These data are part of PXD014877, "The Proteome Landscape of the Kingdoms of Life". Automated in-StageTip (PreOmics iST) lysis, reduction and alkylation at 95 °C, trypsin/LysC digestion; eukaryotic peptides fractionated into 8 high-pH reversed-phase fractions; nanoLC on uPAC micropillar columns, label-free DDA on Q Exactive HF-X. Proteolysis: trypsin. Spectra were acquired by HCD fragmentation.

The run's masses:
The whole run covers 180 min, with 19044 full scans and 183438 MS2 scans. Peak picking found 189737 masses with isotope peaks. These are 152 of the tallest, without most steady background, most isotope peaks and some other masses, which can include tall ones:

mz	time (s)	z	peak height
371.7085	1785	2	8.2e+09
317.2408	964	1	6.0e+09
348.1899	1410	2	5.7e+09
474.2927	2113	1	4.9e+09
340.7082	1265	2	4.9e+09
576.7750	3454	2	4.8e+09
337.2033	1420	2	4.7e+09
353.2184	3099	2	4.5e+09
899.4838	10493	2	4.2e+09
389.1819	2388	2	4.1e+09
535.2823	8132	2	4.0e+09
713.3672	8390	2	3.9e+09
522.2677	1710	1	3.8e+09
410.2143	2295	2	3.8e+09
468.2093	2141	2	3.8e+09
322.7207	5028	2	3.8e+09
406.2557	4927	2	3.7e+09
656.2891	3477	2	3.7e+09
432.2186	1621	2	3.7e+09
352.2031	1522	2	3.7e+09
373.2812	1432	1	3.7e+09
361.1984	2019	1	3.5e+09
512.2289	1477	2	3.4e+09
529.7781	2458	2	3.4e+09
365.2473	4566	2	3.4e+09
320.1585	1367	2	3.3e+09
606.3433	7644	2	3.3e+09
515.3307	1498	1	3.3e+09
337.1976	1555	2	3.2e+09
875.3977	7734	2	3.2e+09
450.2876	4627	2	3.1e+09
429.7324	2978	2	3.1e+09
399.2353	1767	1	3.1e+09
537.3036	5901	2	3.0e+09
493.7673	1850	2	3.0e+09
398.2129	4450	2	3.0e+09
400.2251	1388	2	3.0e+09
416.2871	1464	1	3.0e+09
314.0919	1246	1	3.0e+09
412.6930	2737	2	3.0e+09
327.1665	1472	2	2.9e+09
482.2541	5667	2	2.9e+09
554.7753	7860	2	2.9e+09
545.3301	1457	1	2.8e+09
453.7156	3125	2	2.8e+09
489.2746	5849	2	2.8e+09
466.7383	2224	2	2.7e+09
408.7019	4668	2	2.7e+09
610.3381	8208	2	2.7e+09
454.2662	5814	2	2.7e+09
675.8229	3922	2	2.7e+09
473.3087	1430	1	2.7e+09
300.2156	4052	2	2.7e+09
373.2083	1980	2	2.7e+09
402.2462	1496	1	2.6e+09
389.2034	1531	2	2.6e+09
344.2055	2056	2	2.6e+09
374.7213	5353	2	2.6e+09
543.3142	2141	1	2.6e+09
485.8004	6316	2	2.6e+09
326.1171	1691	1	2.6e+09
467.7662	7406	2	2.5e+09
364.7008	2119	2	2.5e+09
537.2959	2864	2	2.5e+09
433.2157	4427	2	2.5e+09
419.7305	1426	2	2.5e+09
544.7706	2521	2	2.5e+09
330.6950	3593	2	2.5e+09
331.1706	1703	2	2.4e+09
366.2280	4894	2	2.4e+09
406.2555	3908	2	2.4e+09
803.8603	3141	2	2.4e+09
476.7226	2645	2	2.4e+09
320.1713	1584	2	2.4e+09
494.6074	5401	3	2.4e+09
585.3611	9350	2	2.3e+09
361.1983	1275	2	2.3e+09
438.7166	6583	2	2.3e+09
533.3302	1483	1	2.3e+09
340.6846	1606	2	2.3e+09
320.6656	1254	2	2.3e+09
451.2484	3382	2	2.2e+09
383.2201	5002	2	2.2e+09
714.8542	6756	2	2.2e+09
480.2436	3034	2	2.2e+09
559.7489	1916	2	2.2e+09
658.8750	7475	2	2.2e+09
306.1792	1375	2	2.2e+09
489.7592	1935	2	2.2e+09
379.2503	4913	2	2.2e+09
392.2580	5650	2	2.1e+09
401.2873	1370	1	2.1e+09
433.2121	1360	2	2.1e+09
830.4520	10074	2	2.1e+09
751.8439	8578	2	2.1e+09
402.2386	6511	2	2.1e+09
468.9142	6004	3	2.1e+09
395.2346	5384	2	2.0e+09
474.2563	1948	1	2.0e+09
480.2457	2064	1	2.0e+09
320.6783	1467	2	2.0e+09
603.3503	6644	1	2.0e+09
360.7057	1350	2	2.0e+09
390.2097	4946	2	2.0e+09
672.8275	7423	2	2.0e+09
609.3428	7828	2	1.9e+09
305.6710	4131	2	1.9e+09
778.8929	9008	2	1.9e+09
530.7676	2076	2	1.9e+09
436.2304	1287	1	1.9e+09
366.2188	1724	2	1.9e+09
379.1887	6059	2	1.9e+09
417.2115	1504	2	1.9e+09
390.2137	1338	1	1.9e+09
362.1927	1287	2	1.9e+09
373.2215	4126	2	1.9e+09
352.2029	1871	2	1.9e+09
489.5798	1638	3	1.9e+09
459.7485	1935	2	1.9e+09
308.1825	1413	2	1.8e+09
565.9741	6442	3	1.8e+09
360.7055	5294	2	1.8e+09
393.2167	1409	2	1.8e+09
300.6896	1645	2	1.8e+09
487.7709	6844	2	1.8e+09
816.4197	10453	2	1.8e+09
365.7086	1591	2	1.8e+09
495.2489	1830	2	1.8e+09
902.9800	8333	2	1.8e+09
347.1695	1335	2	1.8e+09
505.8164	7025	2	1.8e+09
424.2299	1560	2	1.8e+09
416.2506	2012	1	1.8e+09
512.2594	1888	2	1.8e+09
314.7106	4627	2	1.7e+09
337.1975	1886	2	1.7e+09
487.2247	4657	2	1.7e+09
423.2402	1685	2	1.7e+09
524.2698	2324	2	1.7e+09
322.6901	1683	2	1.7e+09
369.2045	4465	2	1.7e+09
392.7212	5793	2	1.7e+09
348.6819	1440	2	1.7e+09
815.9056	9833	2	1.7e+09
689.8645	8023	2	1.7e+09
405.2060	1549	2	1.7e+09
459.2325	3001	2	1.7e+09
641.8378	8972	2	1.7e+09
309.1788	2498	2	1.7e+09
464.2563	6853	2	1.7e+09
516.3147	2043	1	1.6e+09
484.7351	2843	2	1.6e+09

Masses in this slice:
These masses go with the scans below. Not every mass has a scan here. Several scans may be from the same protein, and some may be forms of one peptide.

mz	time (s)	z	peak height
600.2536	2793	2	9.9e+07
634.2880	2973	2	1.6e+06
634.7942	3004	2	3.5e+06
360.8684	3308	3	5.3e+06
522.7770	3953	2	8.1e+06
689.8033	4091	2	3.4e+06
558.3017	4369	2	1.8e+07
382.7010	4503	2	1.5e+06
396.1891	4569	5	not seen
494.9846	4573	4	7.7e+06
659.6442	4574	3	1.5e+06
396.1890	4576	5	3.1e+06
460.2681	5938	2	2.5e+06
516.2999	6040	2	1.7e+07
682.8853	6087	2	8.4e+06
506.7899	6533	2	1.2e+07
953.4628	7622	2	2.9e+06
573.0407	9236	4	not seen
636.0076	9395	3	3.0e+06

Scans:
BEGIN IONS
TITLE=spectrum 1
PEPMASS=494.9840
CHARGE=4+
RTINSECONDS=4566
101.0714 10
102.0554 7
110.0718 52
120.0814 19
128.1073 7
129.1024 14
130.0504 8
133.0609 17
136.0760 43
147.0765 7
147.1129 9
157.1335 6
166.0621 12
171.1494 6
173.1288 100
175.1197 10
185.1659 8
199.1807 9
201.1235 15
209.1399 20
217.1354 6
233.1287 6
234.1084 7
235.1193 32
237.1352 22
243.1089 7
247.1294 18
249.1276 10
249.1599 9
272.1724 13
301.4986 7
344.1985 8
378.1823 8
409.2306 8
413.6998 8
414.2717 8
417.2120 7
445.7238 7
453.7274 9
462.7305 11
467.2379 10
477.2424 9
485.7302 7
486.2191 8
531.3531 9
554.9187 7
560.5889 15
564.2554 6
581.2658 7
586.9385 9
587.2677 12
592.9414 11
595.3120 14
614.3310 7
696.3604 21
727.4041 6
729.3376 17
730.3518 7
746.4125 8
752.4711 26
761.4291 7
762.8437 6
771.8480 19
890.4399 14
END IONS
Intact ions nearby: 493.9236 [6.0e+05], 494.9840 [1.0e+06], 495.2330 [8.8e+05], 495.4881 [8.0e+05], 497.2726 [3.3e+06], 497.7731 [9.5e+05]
Proposed sequence: SIPHSC[Carbamidomethyl]YEIGHTWHPR (firm, 99%)
Marked peaks:
175.12 → y1 +R
272.17 → y2 +P
409.23 → y3 +H
595.31 → y4 +W
696.36 → y5 +T
417.21 → y6 2+ +H
890.44 → y7 +G
445.72 → y7 2+
771.85 → y12 2+
560.59 → y13 3+ +H
592.94 → y14 3+ +P
201.12 → b2 +SI
762.84 → y12-H2O 2+
173.13 → a2
235.12 → int. PH
102.06 → imm. E
110.07 → imm. H
136.08 → imm. Y

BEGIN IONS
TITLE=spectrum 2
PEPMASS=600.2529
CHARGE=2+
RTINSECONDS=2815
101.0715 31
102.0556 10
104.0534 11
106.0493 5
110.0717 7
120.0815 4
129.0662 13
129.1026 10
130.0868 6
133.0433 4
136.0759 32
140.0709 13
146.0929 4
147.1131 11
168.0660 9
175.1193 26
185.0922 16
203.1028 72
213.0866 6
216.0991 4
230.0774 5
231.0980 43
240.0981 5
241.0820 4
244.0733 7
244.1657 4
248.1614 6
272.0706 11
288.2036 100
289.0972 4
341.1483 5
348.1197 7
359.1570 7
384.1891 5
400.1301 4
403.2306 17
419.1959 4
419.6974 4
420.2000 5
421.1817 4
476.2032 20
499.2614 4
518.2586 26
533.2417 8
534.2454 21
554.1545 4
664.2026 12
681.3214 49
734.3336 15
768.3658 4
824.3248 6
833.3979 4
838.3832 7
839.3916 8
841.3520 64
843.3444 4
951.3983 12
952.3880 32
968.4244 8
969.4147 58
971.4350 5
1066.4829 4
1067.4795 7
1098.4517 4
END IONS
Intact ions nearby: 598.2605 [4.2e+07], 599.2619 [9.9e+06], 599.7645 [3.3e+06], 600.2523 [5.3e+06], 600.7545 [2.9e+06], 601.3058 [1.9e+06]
Proposed sequence: TEQC[Carbamidomethyl]YDDIR (firm, 99%)
Marked peaks:
175.12 → y1 +R
288.20 → y2 +I
403.23 → y3 +D
518.26 → y4 +D
681.32 → y5 +Y
841.35 → y6 +C[Carbamidomethyl]
421.18 → y6 2+
969.41 → y7 +Q
1098.45 → y8 +E
231.10 → b2 +TE
359.16 → b3 +Q
824.32 → y6-NH3
951.40 → y7-H2O
952.39 → y7-NH3
476.20 → y7-H2O 2+
213.09 → b2-H2O
341.15 → b3-H2O
203.10 → a2
289.10 → int. QC[Carbamidomethyl]
554.15 → int. C[Carbamidomethyl]YDD
101.07 → imm. Q
102.06 → imm. E
133.04 → imm. C(cam)
136.08 → imm. Y

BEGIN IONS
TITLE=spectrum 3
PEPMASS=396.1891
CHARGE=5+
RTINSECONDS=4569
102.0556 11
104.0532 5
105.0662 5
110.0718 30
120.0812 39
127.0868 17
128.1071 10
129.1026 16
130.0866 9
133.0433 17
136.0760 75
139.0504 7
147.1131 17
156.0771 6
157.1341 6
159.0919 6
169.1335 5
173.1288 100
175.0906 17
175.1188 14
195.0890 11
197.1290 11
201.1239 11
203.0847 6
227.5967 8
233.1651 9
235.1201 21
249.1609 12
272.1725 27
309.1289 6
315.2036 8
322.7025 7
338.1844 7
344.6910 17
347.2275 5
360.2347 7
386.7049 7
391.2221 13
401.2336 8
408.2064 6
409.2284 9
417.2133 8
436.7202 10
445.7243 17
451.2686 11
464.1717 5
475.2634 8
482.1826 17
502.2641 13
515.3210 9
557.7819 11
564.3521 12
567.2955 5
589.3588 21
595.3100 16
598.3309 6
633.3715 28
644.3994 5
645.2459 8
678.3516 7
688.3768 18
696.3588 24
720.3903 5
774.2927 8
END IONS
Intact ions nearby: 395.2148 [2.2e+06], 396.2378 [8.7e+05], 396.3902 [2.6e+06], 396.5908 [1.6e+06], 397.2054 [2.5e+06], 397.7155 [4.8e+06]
The same neutral mass as scan 1, in a different charge state and at about the same time. Recurring here: scan 1's b2, y1, y2, y3, y4, y5, y6 2+ and y7 2+.
Proposed sequence: SIPHSC[Carbamidomethyl]YEIGHTWHPR (firm, 99%)
Marked peaks:
175.12 → y1 +R
272.17 → y2 +P
409.23 → y3 +H
595.31 → y4 +W
696.36 → y5 +T
417.21 → y6 2+ +H
445.72 → y7 2+ +G
502.26 → y8 2+ +I
201.12 → b2 +SI
391.22 → y3-H2O
678.35 → y5-H2O
408.21 → y6-H2O 2+
436.72 → y7-H2O 2+
557.78 → y9-H2O 2+
173.13 → a2
195.09 → int. GH
235.12 → int. PH
482.18 → int. PHSC[Carbamidomethyl]
645.25 → int. PHSC[Carbamidomethyl]Y
774.29 → int. PHSC[Carbamidomethyl]YE
102.06 → imm. E
110.07 → imm. H
133.04 → imm. C(cam)
136.08 → imm. Y
159.09 → imm. W

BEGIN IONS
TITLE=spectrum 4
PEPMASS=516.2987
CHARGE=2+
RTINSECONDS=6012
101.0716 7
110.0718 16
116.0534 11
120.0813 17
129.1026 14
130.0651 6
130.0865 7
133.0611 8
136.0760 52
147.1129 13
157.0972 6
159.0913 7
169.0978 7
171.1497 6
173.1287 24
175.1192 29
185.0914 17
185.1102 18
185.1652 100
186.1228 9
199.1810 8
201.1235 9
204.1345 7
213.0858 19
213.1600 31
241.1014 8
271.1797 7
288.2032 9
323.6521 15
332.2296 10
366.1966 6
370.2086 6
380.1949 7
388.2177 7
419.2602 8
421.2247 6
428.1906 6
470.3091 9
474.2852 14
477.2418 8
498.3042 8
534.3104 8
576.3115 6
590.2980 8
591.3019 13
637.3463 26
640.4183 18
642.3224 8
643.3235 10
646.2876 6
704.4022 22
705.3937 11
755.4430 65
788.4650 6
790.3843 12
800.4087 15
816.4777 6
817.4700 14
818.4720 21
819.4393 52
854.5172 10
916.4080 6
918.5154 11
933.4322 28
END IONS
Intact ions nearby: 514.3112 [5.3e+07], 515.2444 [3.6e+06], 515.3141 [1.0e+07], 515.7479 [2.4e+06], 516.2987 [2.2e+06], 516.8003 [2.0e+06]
Proposed sequence: IVDGLLVM[Oxidation]R (good, 85%); something else (speculative, 15%)
Marked peaks:
175.12 → y1 +R
421.22 → y3 +VM[Oxidation]
534.31 → y4 +L
704.40 → y6 +GL
819.44 → y7 +D
918.52 → y8 +V
213.16 → b2 +IV
470.31 → y4-CH4SO
640.42 → y6-CH4SO
755.44 → y7-CH4SO
185.17 → a2

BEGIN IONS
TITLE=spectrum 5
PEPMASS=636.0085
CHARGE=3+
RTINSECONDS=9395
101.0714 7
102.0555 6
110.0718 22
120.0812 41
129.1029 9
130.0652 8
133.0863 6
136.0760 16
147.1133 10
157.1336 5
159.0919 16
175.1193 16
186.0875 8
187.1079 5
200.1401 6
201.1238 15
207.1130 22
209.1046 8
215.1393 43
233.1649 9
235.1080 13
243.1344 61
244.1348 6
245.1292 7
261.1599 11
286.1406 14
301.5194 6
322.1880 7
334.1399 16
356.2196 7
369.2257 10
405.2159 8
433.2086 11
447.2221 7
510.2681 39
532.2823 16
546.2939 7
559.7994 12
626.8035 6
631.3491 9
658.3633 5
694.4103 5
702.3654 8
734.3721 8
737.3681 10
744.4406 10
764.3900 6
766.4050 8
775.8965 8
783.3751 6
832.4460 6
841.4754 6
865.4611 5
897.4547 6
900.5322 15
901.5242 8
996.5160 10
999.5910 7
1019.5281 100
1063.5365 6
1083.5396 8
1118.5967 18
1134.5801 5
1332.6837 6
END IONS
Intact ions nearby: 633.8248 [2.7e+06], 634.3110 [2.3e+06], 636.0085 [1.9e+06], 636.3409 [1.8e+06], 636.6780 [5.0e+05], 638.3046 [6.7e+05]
Proposed sequence: IELFADVVPK[Carbamidomethyl]TAENFR (fair, 65%); something else (speculative, 35%)
Marked peaks:
175.12 → y1 +R
322.19 → y2 +F
1019.53 → y8
510.27 → y8 2+
1118.60 → y9 +V
559.80 → y9 2+
1332.68 → y11 +DV
702.37 → y12 2+ +A
775.90 → y13 2+ +F
832.45 → y14 2+ +L
243.13 → b2 +IE
356.22 → b3 +L
215.14 → a2
233.16 → int. LF-CO
261.16 → int. LF
286.14 → int. ADV
334.14 → int. FAD
433.21 → int. FADV
447.22 → int. LFAD
102.06 → imm. E
120.08 → imm. F

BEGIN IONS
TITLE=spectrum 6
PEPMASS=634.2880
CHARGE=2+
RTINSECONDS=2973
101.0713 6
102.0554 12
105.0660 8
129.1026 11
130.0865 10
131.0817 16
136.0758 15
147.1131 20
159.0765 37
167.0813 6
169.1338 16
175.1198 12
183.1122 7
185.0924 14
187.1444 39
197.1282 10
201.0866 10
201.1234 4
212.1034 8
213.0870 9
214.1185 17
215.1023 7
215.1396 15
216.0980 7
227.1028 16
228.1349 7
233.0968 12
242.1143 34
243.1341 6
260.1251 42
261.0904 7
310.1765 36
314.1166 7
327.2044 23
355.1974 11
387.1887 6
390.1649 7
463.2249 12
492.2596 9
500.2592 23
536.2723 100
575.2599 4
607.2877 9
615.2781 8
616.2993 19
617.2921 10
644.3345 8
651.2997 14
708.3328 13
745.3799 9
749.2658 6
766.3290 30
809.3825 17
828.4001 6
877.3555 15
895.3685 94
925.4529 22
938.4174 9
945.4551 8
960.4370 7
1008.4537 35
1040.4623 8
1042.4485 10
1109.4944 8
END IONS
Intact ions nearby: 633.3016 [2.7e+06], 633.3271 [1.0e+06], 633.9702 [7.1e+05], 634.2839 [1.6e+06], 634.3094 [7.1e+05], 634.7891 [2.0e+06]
Proposed sequence: TGTIEDDPEYK (firm, 99%)
Marked peaks:
147.11 → y1 +K
310.18 → y2 +Y
536.27 → y4 +PE
651.30 → y5 +D
766.33 → y6 +D
895.37 → y7 +E
1008.45 → y8 +I
1109.49 → y9 +T
159.08 → b2 +TG
260.13 → b3 +T
129.10 → y1-H2O
130.09 → y1-NH3
877.36 → y7-H2O
242.11 → b3-H2O
355.20 → b4-H2O
131.08 → a2
185.09 → int. DP-CO
187.14 → int. TI-CO
197.13 → int. TI-H2O
213.09 → int. DP
215.14 → int. TI
227.10 → int. PE
243.13 → int. IE
390.16 → int. PEY
102.06 → imm. E
136.08 → imm. Y

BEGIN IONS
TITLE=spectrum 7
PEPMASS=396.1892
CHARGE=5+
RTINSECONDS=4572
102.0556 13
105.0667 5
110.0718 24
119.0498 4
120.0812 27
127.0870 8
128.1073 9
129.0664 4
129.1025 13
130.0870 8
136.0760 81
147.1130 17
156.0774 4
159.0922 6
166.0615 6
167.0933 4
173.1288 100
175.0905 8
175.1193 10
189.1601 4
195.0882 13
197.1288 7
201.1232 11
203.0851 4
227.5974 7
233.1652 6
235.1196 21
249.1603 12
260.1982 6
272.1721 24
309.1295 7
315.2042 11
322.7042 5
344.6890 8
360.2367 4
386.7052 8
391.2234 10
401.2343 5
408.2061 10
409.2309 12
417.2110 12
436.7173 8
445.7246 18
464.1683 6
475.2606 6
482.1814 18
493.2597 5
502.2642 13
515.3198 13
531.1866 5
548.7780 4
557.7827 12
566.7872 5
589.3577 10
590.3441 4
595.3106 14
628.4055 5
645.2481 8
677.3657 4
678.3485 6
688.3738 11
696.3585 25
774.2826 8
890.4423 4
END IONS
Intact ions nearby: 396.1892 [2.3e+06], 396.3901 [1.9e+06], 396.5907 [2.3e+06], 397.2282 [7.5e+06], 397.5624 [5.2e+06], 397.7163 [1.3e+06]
Same precursor as scan 3 and at about the same time. Recurring here: that scan's y1, y2, y3, y4, y5, y6 2+, y7 2+ and y8 2+.
Proposed sequence: SIPHSC[Carbamidomethyl]YEIGHTWHPR (firm, 99%)
Marked peaks:
175.12 → y1 +R
272.17 → y2 +P
409.23 → y3 +H
595.31 → y4 +W
696.36 → y5 +T
417.21 → y6 2+ +H
890.44 → y7 +G
445.72 → y7 2+
502.26 → y8 2+ +I
566.79 → y9 2+ +E
201.12 → b2 +SI
391.22 → y3-H2O
678.35 → y5-H2O
408.21 → y6-H2O 2+
436.72 → y7-H2O 2+
493.26 → y8-H2O 2+
557.78 → y9-H2O 2+
173.13 → a2
167.09 → int. GH-CO
195.09 → int. GH
235.12 → int. PH
482.18 → int. PHSC[Carbamidomethyl]
645.25 → int. PHSC[Carbamidomethyl]Y
102.06 → imm. E
110.07 → imm. H
136.08 → imm. Y
159.09 → imm. W

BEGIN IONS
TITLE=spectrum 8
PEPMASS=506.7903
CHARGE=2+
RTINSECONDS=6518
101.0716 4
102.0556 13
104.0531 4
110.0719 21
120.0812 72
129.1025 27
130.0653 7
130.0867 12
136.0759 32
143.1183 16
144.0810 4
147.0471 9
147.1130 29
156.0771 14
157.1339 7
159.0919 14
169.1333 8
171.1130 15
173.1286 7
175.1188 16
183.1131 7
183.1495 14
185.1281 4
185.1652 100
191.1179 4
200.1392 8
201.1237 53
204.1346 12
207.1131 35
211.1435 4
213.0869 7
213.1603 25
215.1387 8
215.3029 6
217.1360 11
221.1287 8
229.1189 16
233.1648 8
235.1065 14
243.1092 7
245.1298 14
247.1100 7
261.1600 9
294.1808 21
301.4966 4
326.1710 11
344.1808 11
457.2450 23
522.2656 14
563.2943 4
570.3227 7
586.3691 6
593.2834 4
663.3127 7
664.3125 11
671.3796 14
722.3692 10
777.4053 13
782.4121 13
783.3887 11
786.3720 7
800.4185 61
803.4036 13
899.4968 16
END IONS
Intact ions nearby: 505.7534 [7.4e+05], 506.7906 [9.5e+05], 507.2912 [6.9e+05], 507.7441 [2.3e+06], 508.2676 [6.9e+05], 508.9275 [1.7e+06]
Proposed sequence: LVETIYFK (good, 90%)
Marked peaks:
147.11 → y1 +K
294.18 → y2 +F
457.25 → y3 +Y
570.32 → y4 +I
671.38 → y5 +T
800.42 → y6 +E
899.50 → y7 +V
213.16 → b2 +LV
129.10 → y1-H2O
130.09 → y1-NH3
782.41 → y6-H2O
783.39 → y6-NH3
185.17 → a2
201.12 → int. VE-CO
215.14 → int. TI
229.12 → int. VE
326.17 → int. ETI-H2O
344.18 → int. ETI
102.06 → imm. E
120.08 → imm. F
136.08 → imm. Y

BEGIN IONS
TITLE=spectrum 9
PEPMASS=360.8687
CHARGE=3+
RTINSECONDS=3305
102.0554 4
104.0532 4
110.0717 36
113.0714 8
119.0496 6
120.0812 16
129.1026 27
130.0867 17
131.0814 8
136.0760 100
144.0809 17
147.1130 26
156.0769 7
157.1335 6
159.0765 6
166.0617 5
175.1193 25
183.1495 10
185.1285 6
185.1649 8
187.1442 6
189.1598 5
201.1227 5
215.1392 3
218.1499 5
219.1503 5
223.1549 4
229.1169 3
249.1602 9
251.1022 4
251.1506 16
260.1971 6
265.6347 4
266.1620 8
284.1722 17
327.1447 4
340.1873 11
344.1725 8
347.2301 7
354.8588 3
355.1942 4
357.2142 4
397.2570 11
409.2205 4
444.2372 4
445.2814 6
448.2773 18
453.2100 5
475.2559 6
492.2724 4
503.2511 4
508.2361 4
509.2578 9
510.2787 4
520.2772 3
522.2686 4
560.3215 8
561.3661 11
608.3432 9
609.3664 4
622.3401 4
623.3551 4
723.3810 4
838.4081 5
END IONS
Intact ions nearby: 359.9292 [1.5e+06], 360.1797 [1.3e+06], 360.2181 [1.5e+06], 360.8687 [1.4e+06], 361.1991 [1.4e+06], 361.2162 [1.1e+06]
Proposed sequence: KLDYYLHK selected as M+1 (firm, 99%)
Marked peaks:
147.11 → y1 +K
284.17 → y2 +H
397.26 → y3 +L
560.32 → y4 +Y
723.38 → y5 +Y
838.41 → y6 +D
357.21 → b3 +KLD
520.28 → b4 +Y
129.10 → y1-H2O
130.09 → y1-NH3
266.16 → y2-H2O
340.19 → b3-NH3
503.25 → b4-NH3
354.86 → precursor-NH3 3+
201.12 → int. LD-CO
223.15 → int. LH-CO
229.12 → int. LD
251.15 → int. LH
110.07 → imm. H
136.08 → imm. Y
355.19 → precursor-NH3 3+ isotope

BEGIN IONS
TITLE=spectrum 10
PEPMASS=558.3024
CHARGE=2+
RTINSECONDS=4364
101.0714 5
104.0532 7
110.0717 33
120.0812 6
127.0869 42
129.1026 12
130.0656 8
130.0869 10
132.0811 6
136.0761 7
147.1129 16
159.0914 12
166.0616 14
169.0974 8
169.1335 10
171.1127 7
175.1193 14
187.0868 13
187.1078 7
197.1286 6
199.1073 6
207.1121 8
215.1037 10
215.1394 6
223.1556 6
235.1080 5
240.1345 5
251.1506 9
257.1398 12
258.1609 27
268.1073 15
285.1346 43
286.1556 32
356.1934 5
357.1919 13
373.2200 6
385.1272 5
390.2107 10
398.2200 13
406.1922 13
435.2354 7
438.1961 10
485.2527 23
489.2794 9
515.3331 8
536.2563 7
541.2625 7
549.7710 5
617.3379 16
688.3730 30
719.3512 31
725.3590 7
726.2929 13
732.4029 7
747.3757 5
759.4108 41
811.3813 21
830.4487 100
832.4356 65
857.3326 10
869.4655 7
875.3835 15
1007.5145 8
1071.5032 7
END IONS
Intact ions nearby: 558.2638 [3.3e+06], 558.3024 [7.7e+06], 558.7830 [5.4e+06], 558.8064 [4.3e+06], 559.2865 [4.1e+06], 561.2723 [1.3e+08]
Proposed sequence: VWAAAQVASGR (firm, 99%)
Marked peaks:
175.12 → y1 +R
390.21 → y4 +ASG
489.28 → y5 +V
617.34 → y6 +Q
688.37 → y7 +A
759.41 → y8 +A
830.45 → y9 +A
286.16 → b2 +VW
357.19 → b3 +A
258.16 → a2
101.07 → imm. Q
159.09 → imm. W

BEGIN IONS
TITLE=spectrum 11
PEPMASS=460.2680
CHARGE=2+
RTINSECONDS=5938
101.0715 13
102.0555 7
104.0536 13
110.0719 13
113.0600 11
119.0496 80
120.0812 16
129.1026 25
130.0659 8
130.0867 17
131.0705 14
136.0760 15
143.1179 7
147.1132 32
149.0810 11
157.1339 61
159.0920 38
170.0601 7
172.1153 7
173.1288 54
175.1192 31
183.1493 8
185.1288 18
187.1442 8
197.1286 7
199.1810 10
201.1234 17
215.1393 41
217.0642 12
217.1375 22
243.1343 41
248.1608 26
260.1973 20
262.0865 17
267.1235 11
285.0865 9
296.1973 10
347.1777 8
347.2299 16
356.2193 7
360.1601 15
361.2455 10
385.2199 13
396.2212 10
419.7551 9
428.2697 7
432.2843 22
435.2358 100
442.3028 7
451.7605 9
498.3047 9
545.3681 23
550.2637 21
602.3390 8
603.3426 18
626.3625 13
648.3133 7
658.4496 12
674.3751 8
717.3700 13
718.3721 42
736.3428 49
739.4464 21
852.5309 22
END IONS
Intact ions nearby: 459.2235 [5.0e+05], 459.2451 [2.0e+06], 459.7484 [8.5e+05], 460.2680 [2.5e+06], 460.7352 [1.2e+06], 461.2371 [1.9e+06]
Proposed sequence: M[Oxidation]NLLALTK (good, 90%); LTC[Carbamidomethyl]LATLK (speculative, 5%)
Marked peaks (best match):
147.11 → y1 +K
248.16 → y2 +T
361.25 → y3 +L
432.28 → y4 +A
545.37 → y5 +L
658.45 → y6 +L
262.09 → b2 +M[Oxidation]N
129.10 → y1-H2O
130.09 → y1-NH3
347.18 → a3
428.27 → precursor-CH4SO 2+
451.76 → precursor-NH3 2+
104.05 → imm. M

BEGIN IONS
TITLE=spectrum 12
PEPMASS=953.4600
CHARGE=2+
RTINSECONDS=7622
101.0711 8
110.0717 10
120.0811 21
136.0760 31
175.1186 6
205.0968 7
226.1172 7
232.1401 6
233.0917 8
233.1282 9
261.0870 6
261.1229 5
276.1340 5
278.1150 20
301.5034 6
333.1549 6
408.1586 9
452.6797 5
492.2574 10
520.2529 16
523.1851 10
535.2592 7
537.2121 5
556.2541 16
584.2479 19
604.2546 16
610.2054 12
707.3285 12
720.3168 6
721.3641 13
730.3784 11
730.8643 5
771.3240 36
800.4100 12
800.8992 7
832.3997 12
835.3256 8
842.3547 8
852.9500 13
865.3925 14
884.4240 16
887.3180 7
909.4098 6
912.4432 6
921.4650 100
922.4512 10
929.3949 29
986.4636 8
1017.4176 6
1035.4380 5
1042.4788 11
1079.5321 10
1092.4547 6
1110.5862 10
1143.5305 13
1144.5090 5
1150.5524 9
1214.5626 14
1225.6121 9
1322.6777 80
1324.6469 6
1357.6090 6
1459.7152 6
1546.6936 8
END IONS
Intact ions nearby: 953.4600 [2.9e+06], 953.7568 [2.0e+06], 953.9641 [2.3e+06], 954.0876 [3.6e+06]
Proposed sequence: LEGM[Oxidation]HPDLIYSVSWSR (firm, 99%)
Marked peaks:
175.12 → y1 +R
535.26 → y4 +SWS
721.36 → y6 +SV
884.42 → y7 +Y
1110.59 → y9 +LI
1225.61 → y10 +D
1322.68 → y11 +P
1459.72 → y12 +H
730.38 → y12 2+
832.40 → y14 2+ +GM[Oxidation]
584.25 → b5
909.41 → b8 +PDL
520.25 → b5-CH4SO
556.25 → a5
921.47 → precursor-CH4SO 2+
110.07 → imm. H
136.08 → imm. Y

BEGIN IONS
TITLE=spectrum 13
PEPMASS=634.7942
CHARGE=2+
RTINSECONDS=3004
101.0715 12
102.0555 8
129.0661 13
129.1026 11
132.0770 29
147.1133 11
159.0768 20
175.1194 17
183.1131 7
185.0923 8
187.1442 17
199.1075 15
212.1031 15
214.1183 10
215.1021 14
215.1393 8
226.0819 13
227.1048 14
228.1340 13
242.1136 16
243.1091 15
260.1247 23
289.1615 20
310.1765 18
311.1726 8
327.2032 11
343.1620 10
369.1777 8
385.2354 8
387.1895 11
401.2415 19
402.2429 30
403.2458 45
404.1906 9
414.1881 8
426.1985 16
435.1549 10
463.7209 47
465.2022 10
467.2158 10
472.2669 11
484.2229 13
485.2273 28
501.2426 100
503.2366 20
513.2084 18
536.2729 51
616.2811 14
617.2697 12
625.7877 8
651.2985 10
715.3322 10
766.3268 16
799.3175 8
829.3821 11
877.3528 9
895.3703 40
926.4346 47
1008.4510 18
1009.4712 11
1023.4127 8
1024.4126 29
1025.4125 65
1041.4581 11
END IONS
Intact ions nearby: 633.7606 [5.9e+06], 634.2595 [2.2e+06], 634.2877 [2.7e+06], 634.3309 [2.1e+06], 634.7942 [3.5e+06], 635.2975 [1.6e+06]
Proposed sequence: TGTIEDDPEYK selected as M+1 (good, 90%)
Marked peaks:
147.11 → y1 +K
310.18 → y2 +Y
536.27 → y4 +PE
651.30 → y5 +D
766.33 → y6 +D
895.37 → y7 +E
1008.45 → y8 +I
159.08 → b2 +TG
260.12 → b3 +T
129.10 → y1-H2O
877.35 → y7-H2O
242.11 → b3-H2O
102.06 → imm. E

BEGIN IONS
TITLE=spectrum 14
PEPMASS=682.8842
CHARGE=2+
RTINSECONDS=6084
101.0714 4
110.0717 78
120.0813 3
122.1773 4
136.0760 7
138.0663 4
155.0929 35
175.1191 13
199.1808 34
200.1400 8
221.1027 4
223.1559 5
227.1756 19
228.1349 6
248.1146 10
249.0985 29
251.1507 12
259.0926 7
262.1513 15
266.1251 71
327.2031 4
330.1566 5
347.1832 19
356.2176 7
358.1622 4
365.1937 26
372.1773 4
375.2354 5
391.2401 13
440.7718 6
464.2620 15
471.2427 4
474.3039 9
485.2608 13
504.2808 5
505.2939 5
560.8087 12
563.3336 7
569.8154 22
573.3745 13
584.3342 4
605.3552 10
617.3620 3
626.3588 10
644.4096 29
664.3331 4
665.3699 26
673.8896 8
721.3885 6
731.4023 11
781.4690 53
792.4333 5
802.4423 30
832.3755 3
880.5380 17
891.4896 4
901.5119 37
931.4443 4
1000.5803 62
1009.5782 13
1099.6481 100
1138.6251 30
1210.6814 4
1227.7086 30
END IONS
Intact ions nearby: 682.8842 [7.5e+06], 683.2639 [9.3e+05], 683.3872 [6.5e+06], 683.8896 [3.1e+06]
Proposed sequence: HQVVVANILESR (firm, 99%)
Marked peaks:
175.12 → y1 +R
262.15 → y2 +S
504.28 → y4 +LE
617.36 → y5 +I
731.40 → y6 +N
802.44 → y7 +A
901.51 → y8 +V
1000.58 → y9 +V
1099.65 → y10 +V
1227.71 → y11 +Q
266.13 → b2 +HQ
365.19 → b3 +V
464.26 → b4 +V
563.33 → b5 +V
1210.68 → y11-NH3
605.36 → y11-H2O 2+
248.11 → b2-H2O
249.10 → b2-NH3
347.18 → b3-H2O
200.14 → int. QV-CO
228.13 → int. QV
327.20 → int. QVV
101.07 → imm. Q
110.07 → imm. H
Further peaks fit a co-eluting peptide: LIEEVHAVVTVR, charge 2, m/z 682.90; its peaks: b2 227.18, b3 356.22, y3 375.24, y4 474.30, b4 485.26, y5 573.37, y6 644.41, b6 721.39, y7 781.47, y8 880.54, b8 891.49, y9 1009.58, y10 1138.63

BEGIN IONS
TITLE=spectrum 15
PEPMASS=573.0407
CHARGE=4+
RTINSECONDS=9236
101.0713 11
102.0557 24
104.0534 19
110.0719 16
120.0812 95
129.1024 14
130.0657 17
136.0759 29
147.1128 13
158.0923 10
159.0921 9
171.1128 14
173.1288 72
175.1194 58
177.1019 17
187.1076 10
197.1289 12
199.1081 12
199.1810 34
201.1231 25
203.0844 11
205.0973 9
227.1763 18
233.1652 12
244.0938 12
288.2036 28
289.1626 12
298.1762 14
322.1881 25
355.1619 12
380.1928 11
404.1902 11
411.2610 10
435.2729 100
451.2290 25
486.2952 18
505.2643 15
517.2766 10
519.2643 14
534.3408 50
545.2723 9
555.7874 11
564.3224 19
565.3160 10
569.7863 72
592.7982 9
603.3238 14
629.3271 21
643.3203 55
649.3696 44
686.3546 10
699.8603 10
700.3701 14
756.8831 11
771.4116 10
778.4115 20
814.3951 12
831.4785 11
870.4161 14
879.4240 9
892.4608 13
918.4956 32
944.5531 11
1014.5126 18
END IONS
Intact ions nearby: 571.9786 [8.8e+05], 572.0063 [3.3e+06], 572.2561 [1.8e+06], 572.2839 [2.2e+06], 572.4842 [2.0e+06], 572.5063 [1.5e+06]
Proposed sequence: no peptide assigned

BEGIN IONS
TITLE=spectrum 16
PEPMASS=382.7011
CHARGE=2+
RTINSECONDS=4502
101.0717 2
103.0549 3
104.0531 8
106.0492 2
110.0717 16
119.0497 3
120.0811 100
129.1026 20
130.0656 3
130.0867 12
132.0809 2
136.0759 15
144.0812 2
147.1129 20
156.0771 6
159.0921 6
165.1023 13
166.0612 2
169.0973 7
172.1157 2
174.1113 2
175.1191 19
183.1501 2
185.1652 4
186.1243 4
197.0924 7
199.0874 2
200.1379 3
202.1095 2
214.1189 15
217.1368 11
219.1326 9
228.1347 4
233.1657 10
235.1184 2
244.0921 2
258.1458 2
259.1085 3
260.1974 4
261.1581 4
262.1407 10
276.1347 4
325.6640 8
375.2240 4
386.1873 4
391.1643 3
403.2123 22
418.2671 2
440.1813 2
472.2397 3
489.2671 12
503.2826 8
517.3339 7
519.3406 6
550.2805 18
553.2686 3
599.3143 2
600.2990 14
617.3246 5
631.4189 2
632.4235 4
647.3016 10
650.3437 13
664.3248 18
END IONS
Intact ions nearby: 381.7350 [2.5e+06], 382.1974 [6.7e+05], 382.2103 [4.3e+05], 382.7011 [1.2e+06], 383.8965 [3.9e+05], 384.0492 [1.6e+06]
Proposed sequence: no confident match

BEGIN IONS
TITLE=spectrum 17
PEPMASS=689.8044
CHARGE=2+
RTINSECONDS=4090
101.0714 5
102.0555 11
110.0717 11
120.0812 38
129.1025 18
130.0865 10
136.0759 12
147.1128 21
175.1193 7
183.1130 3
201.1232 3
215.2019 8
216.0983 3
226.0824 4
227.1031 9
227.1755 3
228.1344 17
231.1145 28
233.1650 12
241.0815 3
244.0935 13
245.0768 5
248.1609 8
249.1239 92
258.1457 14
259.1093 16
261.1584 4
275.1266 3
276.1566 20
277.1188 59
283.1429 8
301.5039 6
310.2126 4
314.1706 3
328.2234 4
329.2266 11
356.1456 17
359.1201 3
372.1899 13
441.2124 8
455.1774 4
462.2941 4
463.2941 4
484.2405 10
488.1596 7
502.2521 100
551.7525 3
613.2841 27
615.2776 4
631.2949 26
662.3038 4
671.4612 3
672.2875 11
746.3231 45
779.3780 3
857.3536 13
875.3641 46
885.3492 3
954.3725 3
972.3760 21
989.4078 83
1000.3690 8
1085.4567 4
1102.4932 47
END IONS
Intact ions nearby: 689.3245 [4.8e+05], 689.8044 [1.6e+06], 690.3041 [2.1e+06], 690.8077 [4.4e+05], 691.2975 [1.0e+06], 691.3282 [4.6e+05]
Proposed sequence: EFLNEDEPEEK (firm, 99%)
Marked peaks:
147.11 → y1 +K
276.16 → y2 +E
502.25 → y4 +PE
631.29 → y5 +E
746.32 → y6 +D
875.36 → y7 +E
989.41 → y8 +N
1102.49 → y9 +L
551.75 → y9 2+
277.12 → b2 +EF
129.10 → y1-H2O
130.09 → y1-NH3
258.15 → y2-H2O
484.24 → y4-H2O
613.28 → y5-H2O
857.35 → y7-H2O
972.38 → y8-NH3
259.11 → b2-H2O
372.19 → b3-H2O
615.28 → b5-H2O
102.06 → a1
249.12 → a2
216.10 → int. NE-CO
226.08 → int. NE-H2O
227.10 → int. EP
228.13 → int. LN
233.17 → int. FL-CO
244.09 → int. NE
245.08 → int. ED
261.16 → int. FL
356.15 → int. EPE
359.12 → int. NED
120.08 → imm. F

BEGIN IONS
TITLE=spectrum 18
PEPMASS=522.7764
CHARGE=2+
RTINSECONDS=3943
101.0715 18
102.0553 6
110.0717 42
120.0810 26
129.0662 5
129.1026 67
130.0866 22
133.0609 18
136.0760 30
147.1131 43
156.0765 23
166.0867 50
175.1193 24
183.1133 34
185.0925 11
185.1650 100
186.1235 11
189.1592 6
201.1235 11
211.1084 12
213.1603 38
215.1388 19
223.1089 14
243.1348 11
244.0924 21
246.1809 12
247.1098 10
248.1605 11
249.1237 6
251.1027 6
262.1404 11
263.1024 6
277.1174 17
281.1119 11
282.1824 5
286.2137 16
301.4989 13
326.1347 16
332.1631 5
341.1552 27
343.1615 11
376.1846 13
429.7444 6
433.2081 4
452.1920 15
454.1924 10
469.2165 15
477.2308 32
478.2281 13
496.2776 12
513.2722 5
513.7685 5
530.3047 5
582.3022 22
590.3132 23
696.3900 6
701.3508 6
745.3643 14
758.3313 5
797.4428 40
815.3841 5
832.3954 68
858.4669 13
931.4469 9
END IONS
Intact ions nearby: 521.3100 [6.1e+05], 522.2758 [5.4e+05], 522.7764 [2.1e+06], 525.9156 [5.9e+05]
Proposed sequence: IVSYLQGQH (firm, 99%)
Marked peaks:
156.08 → y1 +H
341.16 → y3 +GQ
469.22 → y4 +Q
582.30 → y5 +L
745.36 → y6 +Y
832.40 → y7 +S
213.16 → b2 +IV
452.19 → y4-NH3
282.18 → b3-H2O
185.17 → a2
513.77 → precursor-H2O 2+
101.07 → imm. Q
110.07 → imm. H
136.08 → imm. Y

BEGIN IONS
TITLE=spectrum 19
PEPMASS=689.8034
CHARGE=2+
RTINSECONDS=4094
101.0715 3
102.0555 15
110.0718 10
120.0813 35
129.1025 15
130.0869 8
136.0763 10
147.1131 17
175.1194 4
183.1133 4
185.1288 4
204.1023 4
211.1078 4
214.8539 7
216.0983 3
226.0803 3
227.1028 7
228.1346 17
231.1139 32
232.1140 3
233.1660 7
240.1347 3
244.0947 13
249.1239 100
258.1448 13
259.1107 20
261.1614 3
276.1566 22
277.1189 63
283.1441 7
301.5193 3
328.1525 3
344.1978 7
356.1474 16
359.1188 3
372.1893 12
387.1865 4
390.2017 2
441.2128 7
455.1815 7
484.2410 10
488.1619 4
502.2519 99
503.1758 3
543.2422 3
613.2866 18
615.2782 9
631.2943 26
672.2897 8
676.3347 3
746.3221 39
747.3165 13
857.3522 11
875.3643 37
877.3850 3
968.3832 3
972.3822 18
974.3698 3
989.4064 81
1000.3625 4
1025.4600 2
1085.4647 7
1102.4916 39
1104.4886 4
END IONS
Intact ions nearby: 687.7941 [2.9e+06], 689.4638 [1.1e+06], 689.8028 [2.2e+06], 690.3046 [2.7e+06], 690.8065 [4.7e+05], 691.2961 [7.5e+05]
The same precursor as scan 17 and at about the same time. Shared peaks include that scan's y1, y2, y4, y5, y6, y7, y8 and y9.
Proposed sequence: EFLNEDEPEEK (firm, 99%)
Marked peaks:
147.11 → y1 +K
276.16 → y2 +E
502.25 → y4 +PE
631.29 → y5 +E
746.32 → y6 +D
875.36 → y7 +E
989.41 → y8 +N
1102.49 → y9 +L
277.12 → b2 +EF
390.20 → b3 +L
129.10 → y1-H2O
130.09 → y1-NH3
258.14 → y2-H2O
387.19 → y3-H2O
484.24 → y4-H2O
613.29 → y5-H2O
857.35 → y7-H2O
972.38 → y8-NH3
1085.46 → y9-NH3
259.11 → b2-H2O
372.19 → b3-H2O
615.28 → b5-H2O
102.06 → a1
249.12 → a2
216.10 → int. NE-CO
227.10 → int. EP
228.13 → int. LN
233.17 → int. FL-CO
244.09 → int. NE
261.16 → int. FL
356.15 → int. EPE
359.12 → int. NED
488.16 → int. NEDE
120.08 → imm. F

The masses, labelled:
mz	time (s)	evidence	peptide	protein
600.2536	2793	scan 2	TEQC[Carbamidomethyl]YDDIR	CORO1B
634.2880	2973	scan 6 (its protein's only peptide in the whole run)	TGTIEDDPEYK	UPF3B (rests on one peptide)
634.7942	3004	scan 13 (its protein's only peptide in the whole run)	TGTIEDDPEYK selected as M+1	UPF3B (rests on one peptide)
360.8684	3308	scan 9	KLDYYLHK selected as M+1	TMEM135
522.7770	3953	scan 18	IVSYLQGQH	PPCS
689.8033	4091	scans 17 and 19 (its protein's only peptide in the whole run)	EFLNEDEPEEK	Cdk19 (rests on one peptide)
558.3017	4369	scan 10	VWAAAQVASGR	PPCS
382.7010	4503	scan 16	unlabelled	-
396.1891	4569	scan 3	SIPHSC[Carbamidomethyl]YEIGHTWHPR	TMEM135
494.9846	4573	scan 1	SIPHSC[Carbamidomethyl]YEIGHTWHPR	TMEM135
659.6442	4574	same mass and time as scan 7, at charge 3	SIPHSC[Carbamidomethyl]YEIGHTWHPR	TMEM135
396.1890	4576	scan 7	SIPHSC[Carbamidomethyl]YEIGHTWHPR	TMEM135
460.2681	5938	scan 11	M[Oxidation]NLLALTK	TMEM135
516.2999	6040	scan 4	IVDGLLVM[Oxidation]R	PPIH
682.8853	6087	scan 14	HQVVVANILESR	PPCS
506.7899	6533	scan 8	LVETIYFK	TMEM135
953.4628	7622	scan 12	LEGM[Oxidation]HPDLIYSVSWSR	CORO1B
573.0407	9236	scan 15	unlabelled	-
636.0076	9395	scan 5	IELFADVVPK[Carbamidomethyl]TAENFR (uncertain)	PPIH (or a close relative), if the peptide is right

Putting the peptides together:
- Scans 1, 3, 7, 8, 9 and 11: 4 peptides of Transmembrane protein 135 (TMEM135, A0A8V0XPC3). These scans cover residues 7-22, 56-63, 243-250 and 380-387 of its 481 residues.
- Scans 2 and 12: 2 peptides of Coronin (CORO1B, A0A8V0ZQD9). These scans cover residues 22-30 and 171-186 of its 493 residues.
- Scans 10, 14 and 18: 3 peptides of Phosphopantothenate--cysteine ligase (PPCS, A0A3Q2UEL1). These scans cover residues 129-139, 355-366 and 398-406 of its 414 residues.